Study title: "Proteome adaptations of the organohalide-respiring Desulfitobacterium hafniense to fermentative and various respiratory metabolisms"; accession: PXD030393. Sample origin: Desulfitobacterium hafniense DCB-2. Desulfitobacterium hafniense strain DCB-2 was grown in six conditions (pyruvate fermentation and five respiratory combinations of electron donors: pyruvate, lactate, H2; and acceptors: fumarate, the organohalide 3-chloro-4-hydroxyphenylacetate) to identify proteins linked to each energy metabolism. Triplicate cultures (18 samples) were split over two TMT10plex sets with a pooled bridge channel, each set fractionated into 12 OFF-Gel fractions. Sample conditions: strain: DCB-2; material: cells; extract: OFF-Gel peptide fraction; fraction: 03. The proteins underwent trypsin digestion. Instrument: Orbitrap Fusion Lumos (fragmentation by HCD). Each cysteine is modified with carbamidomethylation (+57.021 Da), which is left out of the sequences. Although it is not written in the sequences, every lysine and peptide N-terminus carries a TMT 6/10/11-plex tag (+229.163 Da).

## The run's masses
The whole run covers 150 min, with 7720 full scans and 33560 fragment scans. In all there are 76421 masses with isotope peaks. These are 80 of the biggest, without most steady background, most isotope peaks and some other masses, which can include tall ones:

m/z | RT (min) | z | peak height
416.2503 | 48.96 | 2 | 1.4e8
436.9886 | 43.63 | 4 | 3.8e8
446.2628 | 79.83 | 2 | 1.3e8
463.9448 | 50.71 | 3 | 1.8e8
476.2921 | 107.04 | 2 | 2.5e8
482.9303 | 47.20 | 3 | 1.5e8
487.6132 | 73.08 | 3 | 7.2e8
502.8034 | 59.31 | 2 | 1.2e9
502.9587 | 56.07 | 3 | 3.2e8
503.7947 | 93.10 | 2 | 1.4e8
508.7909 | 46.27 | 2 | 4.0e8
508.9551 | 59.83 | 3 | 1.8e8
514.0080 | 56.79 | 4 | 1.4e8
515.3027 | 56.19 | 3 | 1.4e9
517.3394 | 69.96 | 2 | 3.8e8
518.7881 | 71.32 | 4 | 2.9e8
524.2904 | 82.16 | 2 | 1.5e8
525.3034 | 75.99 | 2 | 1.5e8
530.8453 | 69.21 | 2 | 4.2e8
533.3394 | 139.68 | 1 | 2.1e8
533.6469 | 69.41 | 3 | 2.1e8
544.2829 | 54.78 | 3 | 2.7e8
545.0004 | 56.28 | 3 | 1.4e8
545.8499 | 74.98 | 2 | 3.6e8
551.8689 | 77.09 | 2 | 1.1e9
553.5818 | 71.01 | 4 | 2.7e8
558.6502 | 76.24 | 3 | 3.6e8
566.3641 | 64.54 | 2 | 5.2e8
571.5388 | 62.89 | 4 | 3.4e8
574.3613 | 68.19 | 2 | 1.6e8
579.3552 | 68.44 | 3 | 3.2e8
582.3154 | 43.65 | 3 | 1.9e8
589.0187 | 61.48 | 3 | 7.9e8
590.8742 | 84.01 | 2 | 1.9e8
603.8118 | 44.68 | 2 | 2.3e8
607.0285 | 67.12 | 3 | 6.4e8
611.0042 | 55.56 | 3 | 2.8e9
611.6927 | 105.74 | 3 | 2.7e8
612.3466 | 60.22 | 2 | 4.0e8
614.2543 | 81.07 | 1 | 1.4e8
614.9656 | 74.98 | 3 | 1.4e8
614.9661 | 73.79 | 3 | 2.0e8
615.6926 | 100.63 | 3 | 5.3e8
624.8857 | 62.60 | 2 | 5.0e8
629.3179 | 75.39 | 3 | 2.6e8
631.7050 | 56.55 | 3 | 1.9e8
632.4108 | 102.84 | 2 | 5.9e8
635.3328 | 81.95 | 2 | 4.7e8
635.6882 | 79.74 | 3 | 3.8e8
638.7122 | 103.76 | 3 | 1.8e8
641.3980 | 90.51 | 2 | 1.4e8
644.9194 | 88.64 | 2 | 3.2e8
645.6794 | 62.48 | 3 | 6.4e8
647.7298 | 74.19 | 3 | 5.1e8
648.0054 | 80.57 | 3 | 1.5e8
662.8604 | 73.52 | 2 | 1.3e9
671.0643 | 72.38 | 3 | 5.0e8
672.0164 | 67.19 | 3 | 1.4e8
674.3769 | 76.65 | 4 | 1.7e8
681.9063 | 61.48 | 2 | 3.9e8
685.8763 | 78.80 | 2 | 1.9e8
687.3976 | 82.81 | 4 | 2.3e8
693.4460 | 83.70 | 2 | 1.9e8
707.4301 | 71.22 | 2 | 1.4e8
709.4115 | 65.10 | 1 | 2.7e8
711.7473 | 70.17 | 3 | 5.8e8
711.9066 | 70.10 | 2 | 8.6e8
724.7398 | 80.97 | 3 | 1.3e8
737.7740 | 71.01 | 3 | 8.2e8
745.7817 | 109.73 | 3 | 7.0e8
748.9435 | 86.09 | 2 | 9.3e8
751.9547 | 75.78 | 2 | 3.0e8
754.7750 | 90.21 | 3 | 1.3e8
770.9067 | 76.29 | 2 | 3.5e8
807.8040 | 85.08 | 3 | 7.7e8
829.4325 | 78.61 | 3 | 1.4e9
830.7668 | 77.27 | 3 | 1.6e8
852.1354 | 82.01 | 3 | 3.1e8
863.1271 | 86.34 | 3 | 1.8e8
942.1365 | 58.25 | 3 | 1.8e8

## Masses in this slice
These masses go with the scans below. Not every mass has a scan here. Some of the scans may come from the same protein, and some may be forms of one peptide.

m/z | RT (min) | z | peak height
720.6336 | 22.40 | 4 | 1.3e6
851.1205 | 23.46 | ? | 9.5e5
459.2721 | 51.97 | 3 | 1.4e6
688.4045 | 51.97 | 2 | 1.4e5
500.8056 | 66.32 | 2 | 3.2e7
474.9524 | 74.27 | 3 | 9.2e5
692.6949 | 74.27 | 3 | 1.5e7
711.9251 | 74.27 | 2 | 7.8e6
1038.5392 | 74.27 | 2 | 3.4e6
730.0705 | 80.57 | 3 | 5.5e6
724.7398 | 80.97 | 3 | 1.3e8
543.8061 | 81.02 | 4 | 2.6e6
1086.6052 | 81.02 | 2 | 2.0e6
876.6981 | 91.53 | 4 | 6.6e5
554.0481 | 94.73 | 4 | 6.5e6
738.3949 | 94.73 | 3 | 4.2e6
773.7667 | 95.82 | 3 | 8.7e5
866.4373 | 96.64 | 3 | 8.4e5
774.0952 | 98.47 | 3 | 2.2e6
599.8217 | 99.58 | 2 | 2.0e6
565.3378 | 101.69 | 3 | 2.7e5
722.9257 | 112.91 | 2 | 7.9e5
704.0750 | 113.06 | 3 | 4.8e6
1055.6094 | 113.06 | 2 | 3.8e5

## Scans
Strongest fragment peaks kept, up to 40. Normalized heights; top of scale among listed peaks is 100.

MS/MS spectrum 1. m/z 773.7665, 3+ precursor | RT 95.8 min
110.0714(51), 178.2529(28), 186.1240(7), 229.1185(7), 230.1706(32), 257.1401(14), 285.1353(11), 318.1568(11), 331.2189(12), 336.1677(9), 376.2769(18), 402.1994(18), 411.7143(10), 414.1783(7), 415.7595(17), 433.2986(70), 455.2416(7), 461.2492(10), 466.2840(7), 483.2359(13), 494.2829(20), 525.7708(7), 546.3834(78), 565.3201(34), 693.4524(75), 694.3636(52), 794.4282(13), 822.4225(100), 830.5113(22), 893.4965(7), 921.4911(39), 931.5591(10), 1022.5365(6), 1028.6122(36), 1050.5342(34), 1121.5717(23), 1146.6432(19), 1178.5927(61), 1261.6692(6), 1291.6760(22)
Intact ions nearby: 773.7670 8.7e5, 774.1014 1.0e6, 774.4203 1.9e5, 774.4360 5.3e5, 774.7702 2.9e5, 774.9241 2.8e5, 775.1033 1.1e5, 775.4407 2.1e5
Match: TYAEQVEAGLPTHFIGK
Match probability: 99%
Source protein: Aldehyde oxidase and xanthine dehydrogenase molybdopterin binding (Dhaf_3146, B8G1B6)
Peak labels: 110.0714 -> Imm-H, 229.1185 -> internal-VE, 230.1706 -> cleaved tag, 257.1401 -> internal-HF-CO, 285.1353 -> internal-HF, 318.1568 -> internal-PTH-H2O, 331.2189 -> b(1), 336.1677 -> internal-PTH, 376.2769 -> y(1), 415.7595 -> y(5)^2+, 433.2986 -> y(2), 455.2416 -> internal-HFIG, 466.2840 -> y(6)^2+, 483.2359 -> internal-PTHF, 494.2829 -> b(2), 546.3834 -> y(3), 565.3201 -> b(3), 693.4524 -> y(4), 694.3636 -> b(4), 794.4282 -> a(5), 822.4225 -> b(5), 830.5113 -> y(5), 893.4965 -> a(6), 921.4911 -> b(6), 931.5591 -> y(6), 1022.5365 -> a(7), 1028.6122 -> y(7), 1050.5342 -> b(7), 1121.5717 -> b(8), 1178.5927 -> b(9), 1291.6760 -> b(10)

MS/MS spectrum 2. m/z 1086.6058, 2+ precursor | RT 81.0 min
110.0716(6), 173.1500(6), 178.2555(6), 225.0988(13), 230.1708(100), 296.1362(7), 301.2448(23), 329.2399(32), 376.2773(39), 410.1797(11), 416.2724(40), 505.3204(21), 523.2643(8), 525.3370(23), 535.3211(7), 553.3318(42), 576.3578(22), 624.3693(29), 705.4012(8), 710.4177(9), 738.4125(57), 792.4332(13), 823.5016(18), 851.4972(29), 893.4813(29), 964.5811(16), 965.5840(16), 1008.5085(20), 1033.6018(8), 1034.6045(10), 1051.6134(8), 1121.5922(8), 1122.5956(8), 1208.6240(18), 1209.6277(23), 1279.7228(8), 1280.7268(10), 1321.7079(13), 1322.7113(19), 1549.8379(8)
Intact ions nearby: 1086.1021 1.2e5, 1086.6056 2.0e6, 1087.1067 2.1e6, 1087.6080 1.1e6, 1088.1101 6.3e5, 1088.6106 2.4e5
Match: VSHANILSIDTSEAEK
Match probability: 99%
Source protein: Aldehyde oxidase and xanthine dehydrogenase molybdopterin binding (Dhaf_3146, B8G1B6)
Peak labels: 110.0716 -> Imm-H, 225.0988 -> internal-SH, 230.1708 -> cleaved tag, 296.1362 -> internal-SHA, 301.2448 -> a(1), 329.2399 -> b(1), 376.2773 -> y(1), 410.1797 -> internal-SHAN, 416.2724 -> b(2), 505.3204 -> y(2), 525.3370 -> a(3), 535.3211 -> b(3)-H2O, 553.3318 -> b(3), 576.3578 -> y(3), 624.3693 -> b(4), 705.4012 -> y(4), 710.4177 -> a(5), 738.4125 -> b(5), 792.4332 -> y(5), 823.5016 -> a(6), 851.4972 -> b(6), 893.4813 -> y(6), 964.5811 -> b(7), 965.5840 -> b(7) iso1, 1008.5085 -> y(7), 1033.6018 -> b(8)-H2O, 1034.6045 -> b(8)-H2O iso1, 1051.6134 -> b(8), 1121.5922 -> y(8), 1122.5956 -> y(8) iso1, 1208.6240 -> y(9), 1209.6277 -> y(9) iso1, 1279.7228 -> b(10), 1280.7268 -> b(10) iso1, 1321.7079 -> y(10), 1322.7113 -> y(10) iso1

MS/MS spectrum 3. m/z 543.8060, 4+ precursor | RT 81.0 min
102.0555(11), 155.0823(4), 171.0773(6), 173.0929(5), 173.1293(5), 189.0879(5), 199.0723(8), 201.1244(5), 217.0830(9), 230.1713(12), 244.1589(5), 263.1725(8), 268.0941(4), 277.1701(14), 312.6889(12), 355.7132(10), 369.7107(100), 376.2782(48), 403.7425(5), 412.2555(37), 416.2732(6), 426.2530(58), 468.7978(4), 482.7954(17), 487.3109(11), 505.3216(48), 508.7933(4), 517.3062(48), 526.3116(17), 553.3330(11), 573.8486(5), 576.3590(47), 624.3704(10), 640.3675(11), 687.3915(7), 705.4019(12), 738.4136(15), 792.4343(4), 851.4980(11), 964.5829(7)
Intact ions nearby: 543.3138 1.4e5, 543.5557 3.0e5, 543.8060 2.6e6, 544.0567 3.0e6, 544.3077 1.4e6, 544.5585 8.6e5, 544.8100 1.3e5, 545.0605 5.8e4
Same neutral mass as scan 2, at another charge and at about the same time. Shared peaks include scan 2's b(5), b(6), b(7), y(1), y(2), y(3), y(4) and y(5).
Match: VSHANILSIDTSEAEK
Match probability: 99%
Source protein: Aldehyde oxidase and xanthine dehydrogenase molybdopterin binding (Dhaf_3146, B8G1B6)
Peak labels: 102.0555 -> Imm-E, 171.0773 -> internal-TS-H2O, 173.1293 -> internal-LS-CO, 189.0879 -> internal-TS, 199.0723 -> internal-DT-H2O, 201.1244 -> internal-LS, 217.0830 -> internal-DT, 230.1713 -> cleaved tag, 244.1589 -> y(2)-H2O^2+, 277.1701 -> b(3)^2+, 312.6889 -> b(4)^2+, 369.7107 -> b(5)^2+, 376.2782 -> y(1), 412.2555 -> internal-ANIL, 416.2732 -> b(2), 426.2530 -> b(6)^2+, 482.7954 -> b(7)^2+, 487.3109 -> y(2)-H2O, 505.3216 -> y(2), 517.3062 -> b(8)-H2O^2+, 526.3116 -> b(8)^2+, 553.3330 -> b(3), 573.8486 -> b(9)-H2O^2+, 576.3590 -> y(3), 624.3704 -> b(4), 640.3675 -> b(10)^2+, 687.3915 -> y(4)-H2O, 705.4019 -> y(4), 738.4136 -> b(5), 792.4343 -> y(5), 851.4980 -> b(6), 964.5829 -> b(7)

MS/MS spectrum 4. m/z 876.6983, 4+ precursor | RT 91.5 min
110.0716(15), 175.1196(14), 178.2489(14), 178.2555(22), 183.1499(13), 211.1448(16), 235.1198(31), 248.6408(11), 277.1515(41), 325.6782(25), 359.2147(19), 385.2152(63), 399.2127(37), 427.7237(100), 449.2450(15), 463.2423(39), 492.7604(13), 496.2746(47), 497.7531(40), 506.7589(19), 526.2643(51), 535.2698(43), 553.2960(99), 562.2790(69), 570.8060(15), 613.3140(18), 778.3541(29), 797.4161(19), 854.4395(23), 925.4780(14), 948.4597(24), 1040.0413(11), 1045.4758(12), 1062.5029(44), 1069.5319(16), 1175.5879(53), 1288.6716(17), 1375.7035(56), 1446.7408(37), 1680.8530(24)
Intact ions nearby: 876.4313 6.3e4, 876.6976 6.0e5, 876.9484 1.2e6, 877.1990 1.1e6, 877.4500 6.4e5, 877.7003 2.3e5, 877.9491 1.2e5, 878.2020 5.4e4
Match: EHGPFGASGVGEAPLTSPHASIINGITDACGVR
Match probability: 99%
Source protein: Aldehyde oxidase and xanthine dehydrogenase molybdopterin binding (Dhaf_3146, B8G1B6)
Peak labels: 110.0716 -> Imm-H, 175.1196 -> y(1), 183.1499 -> internal-PL-CO, 211.1448 -> internal-PL, 235.1198 -> internal-PH, 248.6408 -> b(2)^2+, 277.1515 -> b(3)^2+, 325.6782 -> b(4)^2+, 359.2147 -> b(1), 399.2127 -> b(5)^2+, 427.7237 -> b(6)^2+, 463.2423 -> b(7)^2+, 496.2746 -> b(2), 497.7531 -> b(8)-H2O^2+, 506.7589 -> b(8)^2+, 526.2643 -> b(9)-H2O^2+, 535.2698 -> b(9)^2+, 553.2960 -> b(3), 562.2790 -> y(5), 613.3140 -> b(11)^2+, 778.3541 -> y(7), 797.4161 -> b(5), 854.4395 -> b(6), 925.4780 -> b(7), 948.4597 -> y(9), 1040.0413 -> y(20)^2+, 1045.4758 -> y(10)-NH3, 1062.5029 -> y(10), 1069.5319 -> b(9), 1175.5879 -> y(11), 1288.6716 -> y(12), 1375.7035 -> y(13), 1446.7408 -> y(14), 1680.8530 -> y(16)

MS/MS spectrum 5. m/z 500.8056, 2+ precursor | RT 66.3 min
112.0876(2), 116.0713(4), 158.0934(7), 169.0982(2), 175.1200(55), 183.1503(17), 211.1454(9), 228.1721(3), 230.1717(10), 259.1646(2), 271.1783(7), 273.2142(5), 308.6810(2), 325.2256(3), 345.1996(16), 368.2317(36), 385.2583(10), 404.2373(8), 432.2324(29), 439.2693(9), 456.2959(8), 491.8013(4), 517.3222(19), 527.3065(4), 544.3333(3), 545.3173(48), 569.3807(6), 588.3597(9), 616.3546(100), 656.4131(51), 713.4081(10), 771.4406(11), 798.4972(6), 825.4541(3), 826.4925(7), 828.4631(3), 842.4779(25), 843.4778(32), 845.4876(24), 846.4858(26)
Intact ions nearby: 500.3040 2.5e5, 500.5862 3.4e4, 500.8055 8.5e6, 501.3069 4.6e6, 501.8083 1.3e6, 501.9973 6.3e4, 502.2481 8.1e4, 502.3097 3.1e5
Match: DSIAPIR
Match probability: 99%
Source protein: UspA domain protein (Dhaf_0870, B8FX47)
Peak labels: 112.0876 -> Imm-R-NH3, 158.0934 -> y(1)-NH3, 169.0982 -> internal-AP, 175.1200 -> y(1), 183.1503 -> internal-PI-CO, 211.1454 -> internal-PI, 230.1717 -> cleaved tag, 271.1783 -> y(2)-NH3, 345.1996 -> b(1), 368.2317 -> y(3)-NH3, 385.2583 -> y(3), 404.2373 -> a(2), 432.2324 -> b(2), 439.2693 -> y(4)-NH3, 456.2959 -> y(4), 491.8013 -> parent-H2O^2+, 517.3222 -> a(3), 527.3065 -> b(3)-H2O, 545.3173 -> b(3), 569.3807 -> y(5), 588.3597 -> a(4), 616.3546 -> b(4), 656.4131 -> y(6), 713.4081 -> b(5), 798.4972 -> a(6), 826.4925 -> b(6)

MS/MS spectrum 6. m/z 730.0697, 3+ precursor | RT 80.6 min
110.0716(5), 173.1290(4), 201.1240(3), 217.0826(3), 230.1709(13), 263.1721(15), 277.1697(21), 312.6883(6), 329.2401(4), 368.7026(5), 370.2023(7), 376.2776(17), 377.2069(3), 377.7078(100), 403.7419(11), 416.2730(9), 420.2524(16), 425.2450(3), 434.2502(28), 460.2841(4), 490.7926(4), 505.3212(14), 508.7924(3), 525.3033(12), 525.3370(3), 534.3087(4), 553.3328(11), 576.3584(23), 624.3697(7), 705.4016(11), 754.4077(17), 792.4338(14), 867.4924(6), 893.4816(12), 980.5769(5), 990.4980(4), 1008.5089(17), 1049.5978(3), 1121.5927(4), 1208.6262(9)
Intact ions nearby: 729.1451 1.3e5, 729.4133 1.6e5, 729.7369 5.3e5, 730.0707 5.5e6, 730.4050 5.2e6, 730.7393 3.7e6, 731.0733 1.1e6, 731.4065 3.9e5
Match: no reliable match

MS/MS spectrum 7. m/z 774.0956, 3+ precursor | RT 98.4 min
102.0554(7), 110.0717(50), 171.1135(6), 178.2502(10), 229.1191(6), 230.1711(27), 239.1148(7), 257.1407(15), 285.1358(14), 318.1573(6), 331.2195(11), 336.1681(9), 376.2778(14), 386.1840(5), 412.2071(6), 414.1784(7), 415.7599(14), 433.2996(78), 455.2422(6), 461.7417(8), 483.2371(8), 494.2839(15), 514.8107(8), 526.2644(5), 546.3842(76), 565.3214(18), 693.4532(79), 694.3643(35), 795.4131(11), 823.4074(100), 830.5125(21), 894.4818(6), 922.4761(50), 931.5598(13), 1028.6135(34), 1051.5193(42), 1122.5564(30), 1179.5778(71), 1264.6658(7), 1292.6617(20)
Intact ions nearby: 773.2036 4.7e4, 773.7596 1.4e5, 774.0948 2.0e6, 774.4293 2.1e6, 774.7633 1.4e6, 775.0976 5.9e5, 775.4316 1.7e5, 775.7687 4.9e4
Compared with scan 1, the neutral mass is about 0.99 Da heavier. Shared peaks include that scan's y(1), y(2), y(3), y(4), y(5), y(5)^2+, y(6) and y(7). Shifted by that mass: that scan's b(5) to 823.4074, b(6) to 922.4761, b(7) to 1051.5193, b(8) to 1122.5564, b(9) to 1179.5778.
Match: TYAEQ(+0.98)VEAGLPTHFIGK
Match probability: 99%
Source protein: Aldehyde oxidase and xanthine dehydrogenase molybdopterin binding (Dhaf_3146, B8G1B6)
Peak labels: 102.0554 -> Imm-E, 110.0717 -> Imm-H, 171.1135 -> internal-GL, 229.1191 -> internal-Q(+0.98)V, 230.1711 -> cleaved tag, 239.1148 -> internal-TH, 257.1407 -> internal-HF-CO, 285.1358 -> internal-HF, 318.1573 -> internal-PTH-H2O, 331.2195 -> b(1), 336.1681 -> internal-PTH, 376.2778 -> y(1), 386.1840 -> internal-THF, 415.7599 -> y(5)^2+, 433.2996 -> y(2), 455.2422 -> internal-HFIG, 483.2371 -> internal-PTHF, 494.2839 -> b(2), 514.8107 -> y(7)^2+, 546.3842 -> y(3), 565.3214 -> b(3), 693.4532 -> y(4), 694.3643 -> b(4), 795.4131 -> a(5), 823.4074 -> b(5), 830.5125 -> y(5), 894.4818 -> a(6), 922.4761 -> b(6), 931.5598 -> y(6), 1028.6135 -> y(7), 1051.5193 -> b(7), 1122.5564 -> b(8), 1179.5778 -> b(9), 1264.6658 -> a(10), 1292.6617 -> b(10)

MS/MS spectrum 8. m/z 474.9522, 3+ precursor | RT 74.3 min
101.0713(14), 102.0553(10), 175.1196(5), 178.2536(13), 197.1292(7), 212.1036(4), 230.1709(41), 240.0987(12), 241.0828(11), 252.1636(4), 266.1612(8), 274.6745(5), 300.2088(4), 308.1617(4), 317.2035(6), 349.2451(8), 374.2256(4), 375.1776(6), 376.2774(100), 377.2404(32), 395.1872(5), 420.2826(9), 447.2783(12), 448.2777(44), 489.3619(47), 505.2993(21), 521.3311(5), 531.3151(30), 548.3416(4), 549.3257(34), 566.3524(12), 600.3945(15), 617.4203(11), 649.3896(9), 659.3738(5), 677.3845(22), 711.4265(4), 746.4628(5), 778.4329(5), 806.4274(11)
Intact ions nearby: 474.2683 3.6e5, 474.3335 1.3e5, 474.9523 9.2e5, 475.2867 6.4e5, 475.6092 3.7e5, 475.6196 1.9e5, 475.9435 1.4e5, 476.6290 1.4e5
Match: FATQEQIK
Match probability: 99%
Source protein: UspA domain protein (Dhaf_0870, B8FX47)
Peak labels: 101.0713 -> Imm-Q, 102.0553 -> Imm-E, 230.1709 -> cleaved tag, 349.2451 -> a(1), 376.2774 -> y(1), 377.2404 -> b(1), 420.2826 -> a(2), 448.2777 -> b(2), 489.3619 -> y(2), 521.3311 -> a(3), 531.3151 -> b(3)-H2O, 549.3257 -> b(3), 600.3945 -> y(3)-NH3, 617.4203 -> y(3), 649.3896 -> a(4), 659.3738 -> b(4)-H2O, 677.3845 -> b(4), 746.4628 -> y(4), 778.4329 -> a(5), 806.4274 -> b(5)

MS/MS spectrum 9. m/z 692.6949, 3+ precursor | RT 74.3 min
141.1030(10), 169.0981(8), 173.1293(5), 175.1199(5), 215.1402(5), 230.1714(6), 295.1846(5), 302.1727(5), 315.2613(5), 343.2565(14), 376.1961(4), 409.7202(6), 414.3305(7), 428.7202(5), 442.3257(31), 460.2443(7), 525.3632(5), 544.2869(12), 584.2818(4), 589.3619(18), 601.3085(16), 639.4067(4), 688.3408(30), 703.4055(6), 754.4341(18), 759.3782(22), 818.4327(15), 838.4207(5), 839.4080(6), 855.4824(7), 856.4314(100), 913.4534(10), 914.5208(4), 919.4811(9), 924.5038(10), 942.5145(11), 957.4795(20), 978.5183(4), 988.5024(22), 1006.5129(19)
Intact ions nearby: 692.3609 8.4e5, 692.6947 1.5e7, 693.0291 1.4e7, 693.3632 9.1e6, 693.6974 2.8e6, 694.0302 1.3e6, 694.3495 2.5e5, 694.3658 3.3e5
Match: LVM(+15.99)NDTSITPASGPAGGSR
Match probability: 99%
Source protein: Aldehyde oxidase and xanthine dehydrogenase molybdopterin binding (Dhaf_3146, B8G1B6)
Peak labels: 141.1030 -> internal-PA-CO, 169.0981 -> internal-PA, 175.1199 -> y(1), 215.1402 -> internal-IT, 230.1714 -> cleaved tag, 302.1727 -> internal-TSI, 315.2613 -> a(1), 343.2565 -> b(1), 376.1961 -> y(4), 414.3305 -> a(2), 428.7202 -> y(10)^2+, 442.3257 -> b(2), 525.3632 -> b(3)-CH4SO, 544.2869 -> y(6), 584.2818 -> y(7)-NH3, 589.3619 -> b(3), 601.3085 -> y(7), 639.4067 -> b(4)-CH4SO, 688.3408 -> y(8), 703.4055 -> b(4), 754.4341 -> b(5)-CH4SO, 759.3782 -> y(9), 818.4327 -> b(5), 838.4207 -> y(10)-H2O, 839.4080 -> y(10)-NH3, 855.4824 -> b(6)-CH4SO, 856.4314 -> y(10), 919.4811 -> b(6), 942.5145 -> b(7)-CH4SO, 957.4795 -> y(11), 978.5183 -> a(7), 988.5024 -> b(7)-H2O, 1006.5129 -> b(7)

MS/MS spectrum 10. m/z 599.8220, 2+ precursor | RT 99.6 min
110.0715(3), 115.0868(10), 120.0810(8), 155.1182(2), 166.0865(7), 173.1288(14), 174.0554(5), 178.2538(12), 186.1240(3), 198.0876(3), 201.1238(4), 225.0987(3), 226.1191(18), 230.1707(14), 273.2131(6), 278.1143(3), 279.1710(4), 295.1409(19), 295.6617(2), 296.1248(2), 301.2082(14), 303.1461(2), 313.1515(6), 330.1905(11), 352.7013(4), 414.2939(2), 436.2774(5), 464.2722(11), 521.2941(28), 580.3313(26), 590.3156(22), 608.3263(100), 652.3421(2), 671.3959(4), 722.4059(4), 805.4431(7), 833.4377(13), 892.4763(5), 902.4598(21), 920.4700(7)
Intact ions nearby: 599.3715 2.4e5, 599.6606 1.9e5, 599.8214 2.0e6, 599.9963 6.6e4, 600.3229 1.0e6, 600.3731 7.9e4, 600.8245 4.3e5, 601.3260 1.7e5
Match: AYGSPQSLF
Match probability: 99%
Source protein: Aldehyde oxidase and xanthine dehydrogenase molybdopterin binding (Dhaf_3146, B8G1B6)
Peak labels: 120.0810 -> Imm-F, 166.0865 -> y(1), 173.1288 -> internal-SL-CO, 201.1238 -> internal-SL, 226.1191 -> internal-PQ, 230.1707 -> cleaved tag, 273.2131 -> a(1), 279.1710 -> y(2), 295.1409 -> internal-SPQ-H2O, 301.2082 -> b(1), 313.1515 -> internal-SPQ, 436.2774 -> a(2), 464.2722 -> b(2), 521.2941 -> b(3), 580.3313 -> a(4), 590.3156 -> b(4)-H2O, 608.3263 -> b(4), 805.4431 -> a(6), 833.4377 -> b(6), 892.4763 -> a(7), 902.4598 -> b(7)-H2O, 920.4700 -> b(7)

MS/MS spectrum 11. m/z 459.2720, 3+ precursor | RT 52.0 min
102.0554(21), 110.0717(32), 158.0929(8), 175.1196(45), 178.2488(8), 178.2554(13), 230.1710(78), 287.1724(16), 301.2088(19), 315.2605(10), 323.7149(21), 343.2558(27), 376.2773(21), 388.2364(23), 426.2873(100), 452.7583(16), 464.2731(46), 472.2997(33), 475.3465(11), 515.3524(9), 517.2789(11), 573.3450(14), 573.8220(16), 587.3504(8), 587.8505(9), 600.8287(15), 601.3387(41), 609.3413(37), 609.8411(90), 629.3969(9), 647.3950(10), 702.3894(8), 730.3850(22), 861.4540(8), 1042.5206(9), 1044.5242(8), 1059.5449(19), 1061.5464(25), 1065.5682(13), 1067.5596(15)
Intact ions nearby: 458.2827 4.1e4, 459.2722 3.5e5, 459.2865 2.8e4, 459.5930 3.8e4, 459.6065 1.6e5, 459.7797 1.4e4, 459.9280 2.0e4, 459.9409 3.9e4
Match: LEEENKR
Match probability: 99%
Source protein: Uncharacterized protein (Dhaf_1440, B8FNW9)
Peak labels: 102.0554 -> Imm-E, 158.0929 -> y(1)-NH3, 175.1196 -> y(1), 230.1710 -> cleaved tag, 315.2605 -> a(1), 323.7149 -> y(3)^2+, 343.2558 -> b(1), 388.2364 -> y(4)^2+, 452.7583 -> y(5)^2+, 472.2997 -> b(2), 515.3524 -> y(2)-NH3, 517.2789 -> y(6)^2+, 573.3450 -> a(3), 601.3387 -> b(3), 629.3969 -> y(3)-NH3, 702.3894 -> a(4), 730.3850 -> b(4)

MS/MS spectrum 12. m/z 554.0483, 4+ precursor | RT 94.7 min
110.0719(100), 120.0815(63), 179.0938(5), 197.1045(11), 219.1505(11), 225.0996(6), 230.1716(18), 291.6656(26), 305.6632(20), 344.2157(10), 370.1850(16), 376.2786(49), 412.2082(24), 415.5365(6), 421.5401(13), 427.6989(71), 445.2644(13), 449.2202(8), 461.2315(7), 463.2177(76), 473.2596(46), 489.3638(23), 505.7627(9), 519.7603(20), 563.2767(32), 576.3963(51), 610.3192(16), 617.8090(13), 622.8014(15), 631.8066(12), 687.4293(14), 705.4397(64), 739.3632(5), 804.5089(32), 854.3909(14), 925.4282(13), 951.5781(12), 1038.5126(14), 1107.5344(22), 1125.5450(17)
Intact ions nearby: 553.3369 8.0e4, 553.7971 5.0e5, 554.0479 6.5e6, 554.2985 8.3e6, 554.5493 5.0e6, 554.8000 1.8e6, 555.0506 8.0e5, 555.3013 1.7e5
Match: NEHEDALSHFVESLK
Match probability: 99%
Source protein: Glycosyl transferase family 2 (Dhaf_4188, B8FTV3)
Peak labels: 110.0719 -> Imm-H, 120.0815 -> Imm-F, 197.1045 -> internal-SH-CO, 225.0996 -> internal-SH, 230.1716 -> cleaved tag, 305.6632 -> b(3)^2+, 344.2157 -> b(1), 370.1850 -> b(4)^2+, 376.2786 -> y(1), 421.5401 -> b(9)^3+, 427.6989 -> b(5)^2+, 445.2644 -> a(2), 463.2177 -> b(6)^2+, 473.2596 -> b(2), 489.3638 -> y(2), 519.7603 -> b(7)^2+, 563.2767 -> b(8)^2+, 576.3963 -> y(3), 610.3192 -> b(3), 622.8014 -> b(9)-H2O^2+, 631.8066 -> b(9)^2+, 687.4293 -> y(4)-H2O, 705.4397 -> y(4), 739.3632 -> b(4), 804.5089 -> y(5), 854.3909 -> b(5), 925.4282 -> b(6), 951.5781 -> y(6), 1038.5126 -> b(7), 1107.5344 -> b(8)-H2O, 1125.5450 -> b(8)

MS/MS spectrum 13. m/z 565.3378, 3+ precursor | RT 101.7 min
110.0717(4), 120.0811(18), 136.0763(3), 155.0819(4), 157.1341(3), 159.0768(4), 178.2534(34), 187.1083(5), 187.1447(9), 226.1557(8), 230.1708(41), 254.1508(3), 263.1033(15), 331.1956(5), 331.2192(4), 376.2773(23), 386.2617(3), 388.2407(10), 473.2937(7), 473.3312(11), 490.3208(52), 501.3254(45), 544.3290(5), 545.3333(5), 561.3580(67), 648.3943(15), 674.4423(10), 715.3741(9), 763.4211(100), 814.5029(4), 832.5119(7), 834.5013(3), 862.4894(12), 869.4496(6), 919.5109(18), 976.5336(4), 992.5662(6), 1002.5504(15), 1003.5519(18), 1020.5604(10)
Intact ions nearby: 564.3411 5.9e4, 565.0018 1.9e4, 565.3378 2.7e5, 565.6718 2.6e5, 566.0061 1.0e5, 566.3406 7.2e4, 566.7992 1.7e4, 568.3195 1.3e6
Match: TGIFDVGTLANK
Match probability: 99%
Source protein: Aldehyde oxidase and xanthine dehydrogenase molybdopterin binding (Dhaf_3146, B8G1B6)
Peak labels: 120.0811 -> Imm-F, 159.0768 -> internal-GT, 230.1708 -> cleaved tag, 263.1033 -> internal-FD, 331.2192 -> b(1), 376.2773 -> y(1), 388.2407 -> b(2), 473.2937 -> y(2)-NH3, 473.3312 -> a(3), 490.3208 -> y(2), 501.3254 -> b(3), 544.3290 -> y(3)-NH3, 561.3580 -> y(3), 648.3943 -> b(4), 674.4423 -> y(4), 763.4211 -> b(5), 814.5029 -> y(6)-H2O, 832.5119 -> y(6), 834.5013 -> a(6), 862.4894 -> b(6), 919.5109 -> b(7), 992.5662 -> a(8), 1002.5504 -> b(8)-H2O, 1003.5519 -> b(8)-H2O iso1, 1020.5604 -> b(8)

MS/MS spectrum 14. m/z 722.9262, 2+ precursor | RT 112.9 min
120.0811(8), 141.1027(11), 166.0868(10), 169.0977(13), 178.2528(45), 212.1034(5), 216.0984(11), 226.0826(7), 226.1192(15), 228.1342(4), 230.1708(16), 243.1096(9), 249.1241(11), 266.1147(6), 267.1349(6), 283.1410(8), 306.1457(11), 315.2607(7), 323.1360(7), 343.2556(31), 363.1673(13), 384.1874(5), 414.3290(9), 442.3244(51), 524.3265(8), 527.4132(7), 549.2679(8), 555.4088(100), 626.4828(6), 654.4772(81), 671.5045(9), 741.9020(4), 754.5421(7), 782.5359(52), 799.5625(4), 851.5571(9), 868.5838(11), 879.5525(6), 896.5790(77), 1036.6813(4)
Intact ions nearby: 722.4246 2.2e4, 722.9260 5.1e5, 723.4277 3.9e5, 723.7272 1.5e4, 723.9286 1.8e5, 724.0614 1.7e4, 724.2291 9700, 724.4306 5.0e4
Match: LVLVQNPAGGTF
Match probability: 99%
Source protein: Aldehyde oxidase and xanthine dehydrogenase molybdopterin binding (Dhaf_3146, B8G1B6)
Peak labels: 120.0811 -> Imm-F, 141.1027 -> internal-PA-CO, 166.0868 -> y(1), 169.0977 -> internal-PA, 212.1034 -> internal-NP, 216.0984 -> internal-GGT, 226.1192 -> internal-PAG, 228.1342 -> internal-VQ, 230.1708 -> cleaved tag, 243.1096 -> internal-QN, 249.1241 -> y(2)-H2O, 267.1349 -> y(2), 283.1410 -> internal-NPA, 306.1457 -> y(3)-H2O, 315.2607 -> a(1), 343.2556 -> b(1), 363.1673 -> y(4)-H2O, 384.1874 -> internal-PAGGT, 414.3290 -> a(2), 442.3244 -> b(2), 527.4132 -> a(3), 549.2679 -> y(6), 555.4088 -> b(3), 626.4828 -> a(4), 654.4772 -> b(4), 754.5421 -> a(5), 782.5359 -> b(5), 868.5838 -> a(6), 879.5525 -> b(6)-NH3, 896.5790 -> b(6)

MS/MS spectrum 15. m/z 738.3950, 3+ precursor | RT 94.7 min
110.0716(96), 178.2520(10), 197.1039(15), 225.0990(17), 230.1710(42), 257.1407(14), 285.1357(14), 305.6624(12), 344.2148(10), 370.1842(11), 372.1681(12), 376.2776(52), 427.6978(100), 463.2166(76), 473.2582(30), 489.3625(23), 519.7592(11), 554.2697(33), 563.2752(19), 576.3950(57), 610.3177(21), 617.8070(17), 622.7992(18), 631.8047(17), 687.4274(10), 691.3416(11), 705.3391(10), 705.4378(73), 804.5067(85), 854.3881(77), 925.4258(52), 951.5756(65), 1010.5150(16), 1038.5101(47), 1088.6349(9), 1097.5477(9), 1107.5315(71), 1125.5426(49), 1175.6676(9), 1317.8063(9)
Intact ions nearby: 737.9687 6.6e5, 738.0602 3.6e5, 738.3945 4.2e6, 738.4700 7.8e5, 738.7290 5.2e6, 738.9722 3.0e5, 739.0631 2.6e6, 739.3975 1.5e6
The same neutral mass as scan 12, in a different charge state and at about the same time. Recurring here: that scan's b(8)^2+, b(9)^2+, y(1), y(2), y(3), y(4), y(5) and y(6).
Match: NEHEDALSHFVESLK
Match probability: 99%
Source protein: Glycosyl transferase family 2 (Dhaf_4188, B8FTV3)
Peak labels: 110.0716 -> Imm-H, 197.1039 -> internal-SH-CO, 225.0990 -> internal-SH, 230.1710 -> cleaved tag, 257.1407 -> internal-HF-CO, 285.1357 -> internal-HF, 305.6624 -> b(3)^2+, 344.2148 -> b(1), 370.1842 -> b(4)^2+, 372.1681 -> internal-SHF, 376.2776 -> y(1), 427.6978 -> b(5)^2+, 463.2166 -> b(6)^2+, 473.2582 -> b(2), 489.3625 -> y(2), 519.7592 -> b(7)^2+, 554.2697 -> b(8)-H2O^2+, 563.2752 -> b(8)^2+, 576.3950 -> y(3), 610.3177 -> b(3), 622.7992 -> b(9)-H2O^2+, 631.8047 -> b(9)^2+, 687.4274 -> y(4)-H2O, 705.3391 -> b(10)^2+, 705.4378 -> y(4), 804.5067 -> y(5), 854.3881 -> b(5), 925.4258 -> b(6), 951.5756 -> y(6), 1010.5150 -> a(7), 1038.5101 -> b(7), 1088.6349 -> y(7), 1097.5477 -> a(8), 1107.5315 -> b(8)-H2O, 1125.5426 -> b(8), 1175.6676 -> y(8)

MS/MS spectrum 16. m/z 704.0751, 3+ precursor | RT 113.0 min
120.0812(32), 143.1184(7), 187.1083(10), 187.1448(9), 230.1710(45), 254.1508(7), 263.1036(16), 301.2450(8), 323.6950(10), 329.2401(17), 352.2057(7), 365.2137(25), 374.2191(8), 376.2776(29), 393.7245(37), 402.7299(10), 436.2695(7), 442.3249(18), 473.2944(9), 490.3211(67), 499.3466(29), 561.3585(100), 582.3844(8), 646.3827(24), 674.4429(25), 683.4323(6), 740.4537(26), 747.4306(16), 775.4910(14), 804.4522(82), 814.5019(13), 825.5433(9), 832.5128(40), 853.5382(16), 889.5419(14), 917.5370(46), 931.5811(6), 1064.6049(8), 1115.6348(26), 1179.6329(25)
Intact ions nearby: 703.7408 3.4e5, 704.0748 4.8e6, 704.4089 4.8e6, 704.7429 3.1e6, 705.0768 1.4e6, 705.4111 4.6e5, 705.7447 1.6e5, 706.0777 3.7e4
Relative to scan 13, this peptide measures about 416.21 Da heavier. Shared peaks include that scan's y(1), y(2), y(3), y(4) and y(6). Moved by the same mass: that scan's b(1) to 747.4306 (b(5) here), b(2) to 804.4522 (b(6) here), b(3) to 917.5370 (b(7) here), b(4) to 1064.6049 (b(8) here), b(5) to 1179.6329 (b(9) here).
Match: VLGM(+15.99)TGIFDVGTLANK
Match probability: 99%
Source protein: Aldehyde oxidase and xanthine dehydrogenase molybdopterin binding (Dhaf_3146, B8G1B6)
Peak labels: 120.0812 -> Imm-F, 230.1710 -> cleaved tag, 263.1036 -> internal-FD, 301.2450 -> a(1), 329.2401 -> b(1), 376.2776 -> y(1), 442.3249 -> b(2), 473.2944 -> y(2)-NH3, 490.3211 -> y(2), 499.3466 -> b(3), 561.3585 -> y(3), 582.3844 -> b(4)-CH4SO, 646.3827 -> b(4), 674.4429 -> y(4), 683.4323 -> b(5)-CH4SO, 740.4537 -> b(6)-CH4SO, 747.4306 -> b(5), 775.4910 -> y(5), 804.4522 -> b(6), 814.5019 -> y(6)-H2O, 832.5128 -> y(6), 853.5382 -> b(7)-CH4SO, 889.5419 -> a(7), 917.5370 -> b(7), 931.5811 -> y(7), 1064.6049 -> b(8), 1115.6348 -> b(9)-CH4SO, 1179.6329 -> b(9)

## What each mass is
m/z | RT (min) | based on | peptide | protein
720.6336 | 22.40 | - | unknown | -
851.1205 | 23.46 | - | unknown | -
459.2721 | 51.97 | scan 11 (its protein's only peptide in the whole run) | LEEENKR | Uncharacterized protein (B8FNW9) (rests on one peptide)
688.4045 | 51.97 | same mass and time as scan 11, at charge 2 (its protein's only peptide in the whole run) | LEEENKR | Uncharacterized protein (B8FNW9) (rests on one peptide)
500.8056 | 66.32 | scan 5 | DSIAPIR | UspA domain protein (B8FX47)
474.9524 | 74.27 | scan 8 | FATQEQIK | UspA domain protein (B8FX47)
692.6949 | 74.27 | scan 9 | LVM(+15.99)NDTSITPASGPAGGSR | Aldehyde oxidase and xanthine dehydrogenase molybdopterin binding (B8G1B6)
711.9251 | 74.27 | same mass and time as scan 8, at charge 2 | FATQEQIK | UspA domain protein (B8FX47)
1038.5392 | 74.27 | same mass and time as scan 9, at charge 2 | LVM(+15.99)NDTSITPASGPAGGSR | Aldehyde oxidase and xanthine dehydrogenase molybdopterin binding (B8G1B6)
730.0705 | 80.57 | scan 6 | unknown | -
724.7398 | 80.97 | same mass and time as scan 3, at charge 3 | VSHANILSIDTSEAEK | Aldehyde oxidase and xanthine dehydrogenase molybdopterin binding (B8G1B6)
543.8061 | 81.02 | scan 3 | VSHANILSIDTSEAEK | Aldehyde oxidase and xanthine dehydrogenase molybdopterin binding (B8G1B6)
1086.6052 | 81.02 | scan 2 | VSHANILSIDTSEAEK | Aldehyde oxidase and xanthine dehydrogenase molybdopterin binding (B8G1B6)
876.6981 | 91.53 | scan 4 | EHGPFGASGVGEAPLTSPHASIINGITDACGVR | Aldehyde oxidase and xanthine dehydrogenase molybdopterin binding (B8G1B6)
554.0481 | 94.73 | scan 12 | NEHEDALSHFVESLK | Glycosyl transferase family 2 (B8FTV3)
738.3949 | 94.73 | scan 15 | NEHEDALSHFVESLK | Glycosyl transferase family 2 (B8FTV3)
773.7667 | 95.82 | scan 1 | TYAEQVEAGLPTHFIGK | Aldehyde oxidase and xanthine dehydrogenase molybdopterin binding (B8G1B6)
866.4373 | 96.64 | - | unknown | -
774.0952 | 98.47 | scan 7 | TYAEQ(+0.98)VEAGLPTHFIGK | Aldehyde oxidase and xanthine dehydrogenase molybdopterin binding (B8G1B6)
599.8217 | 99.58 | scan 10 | AYGSPQSLF | Aldehyde oxidase and xanthine dehydrogenase molybdopterin binding (B8G1B6)
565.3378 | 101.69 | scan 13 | TGIFDVGTLANK | Aldehyde oxidase and xanthine dehydrogenase molybdopterin binding (B8G1B6)
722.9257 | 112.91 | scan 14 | LVLVQNPAGGTF | Aldehyde oxidase and xanthine dehydrogenase molybdopterin binding (B8G1B6)
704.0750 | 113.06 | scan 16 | VLGM(+15.99)TGIFDVGTLANK | Aldehyde oxidase and xanthine dehydrogenase molybdopterin binding (B8G1B6)
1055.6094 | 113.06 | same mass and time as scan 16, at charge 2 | VLGM(+15.99)TGIFDVGTLANK | Aldehyde oxidase and xanthine dehydrogenase molybdopterin binding (B8G1B6)

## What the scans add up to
- Scans 1, 2, 3, 4, 7, 9, 10, 13, 14 and 16: 8 peptides of Aldehyde oxidase and xanthine dehydrogenase molybdopterin binding (Dhaf_3146, B8G1B6). These scans cover residues 217-232, 411-422, 535-543, 681-699, 728-744, 787-802 and 859-891 of its 910 residues.
- Scans 5 and 8: 2 peptides of UspA domain protein (Dhaf_0870, B8FX47). These scans cover residues 49-56 and 76-82 of its 140 residues.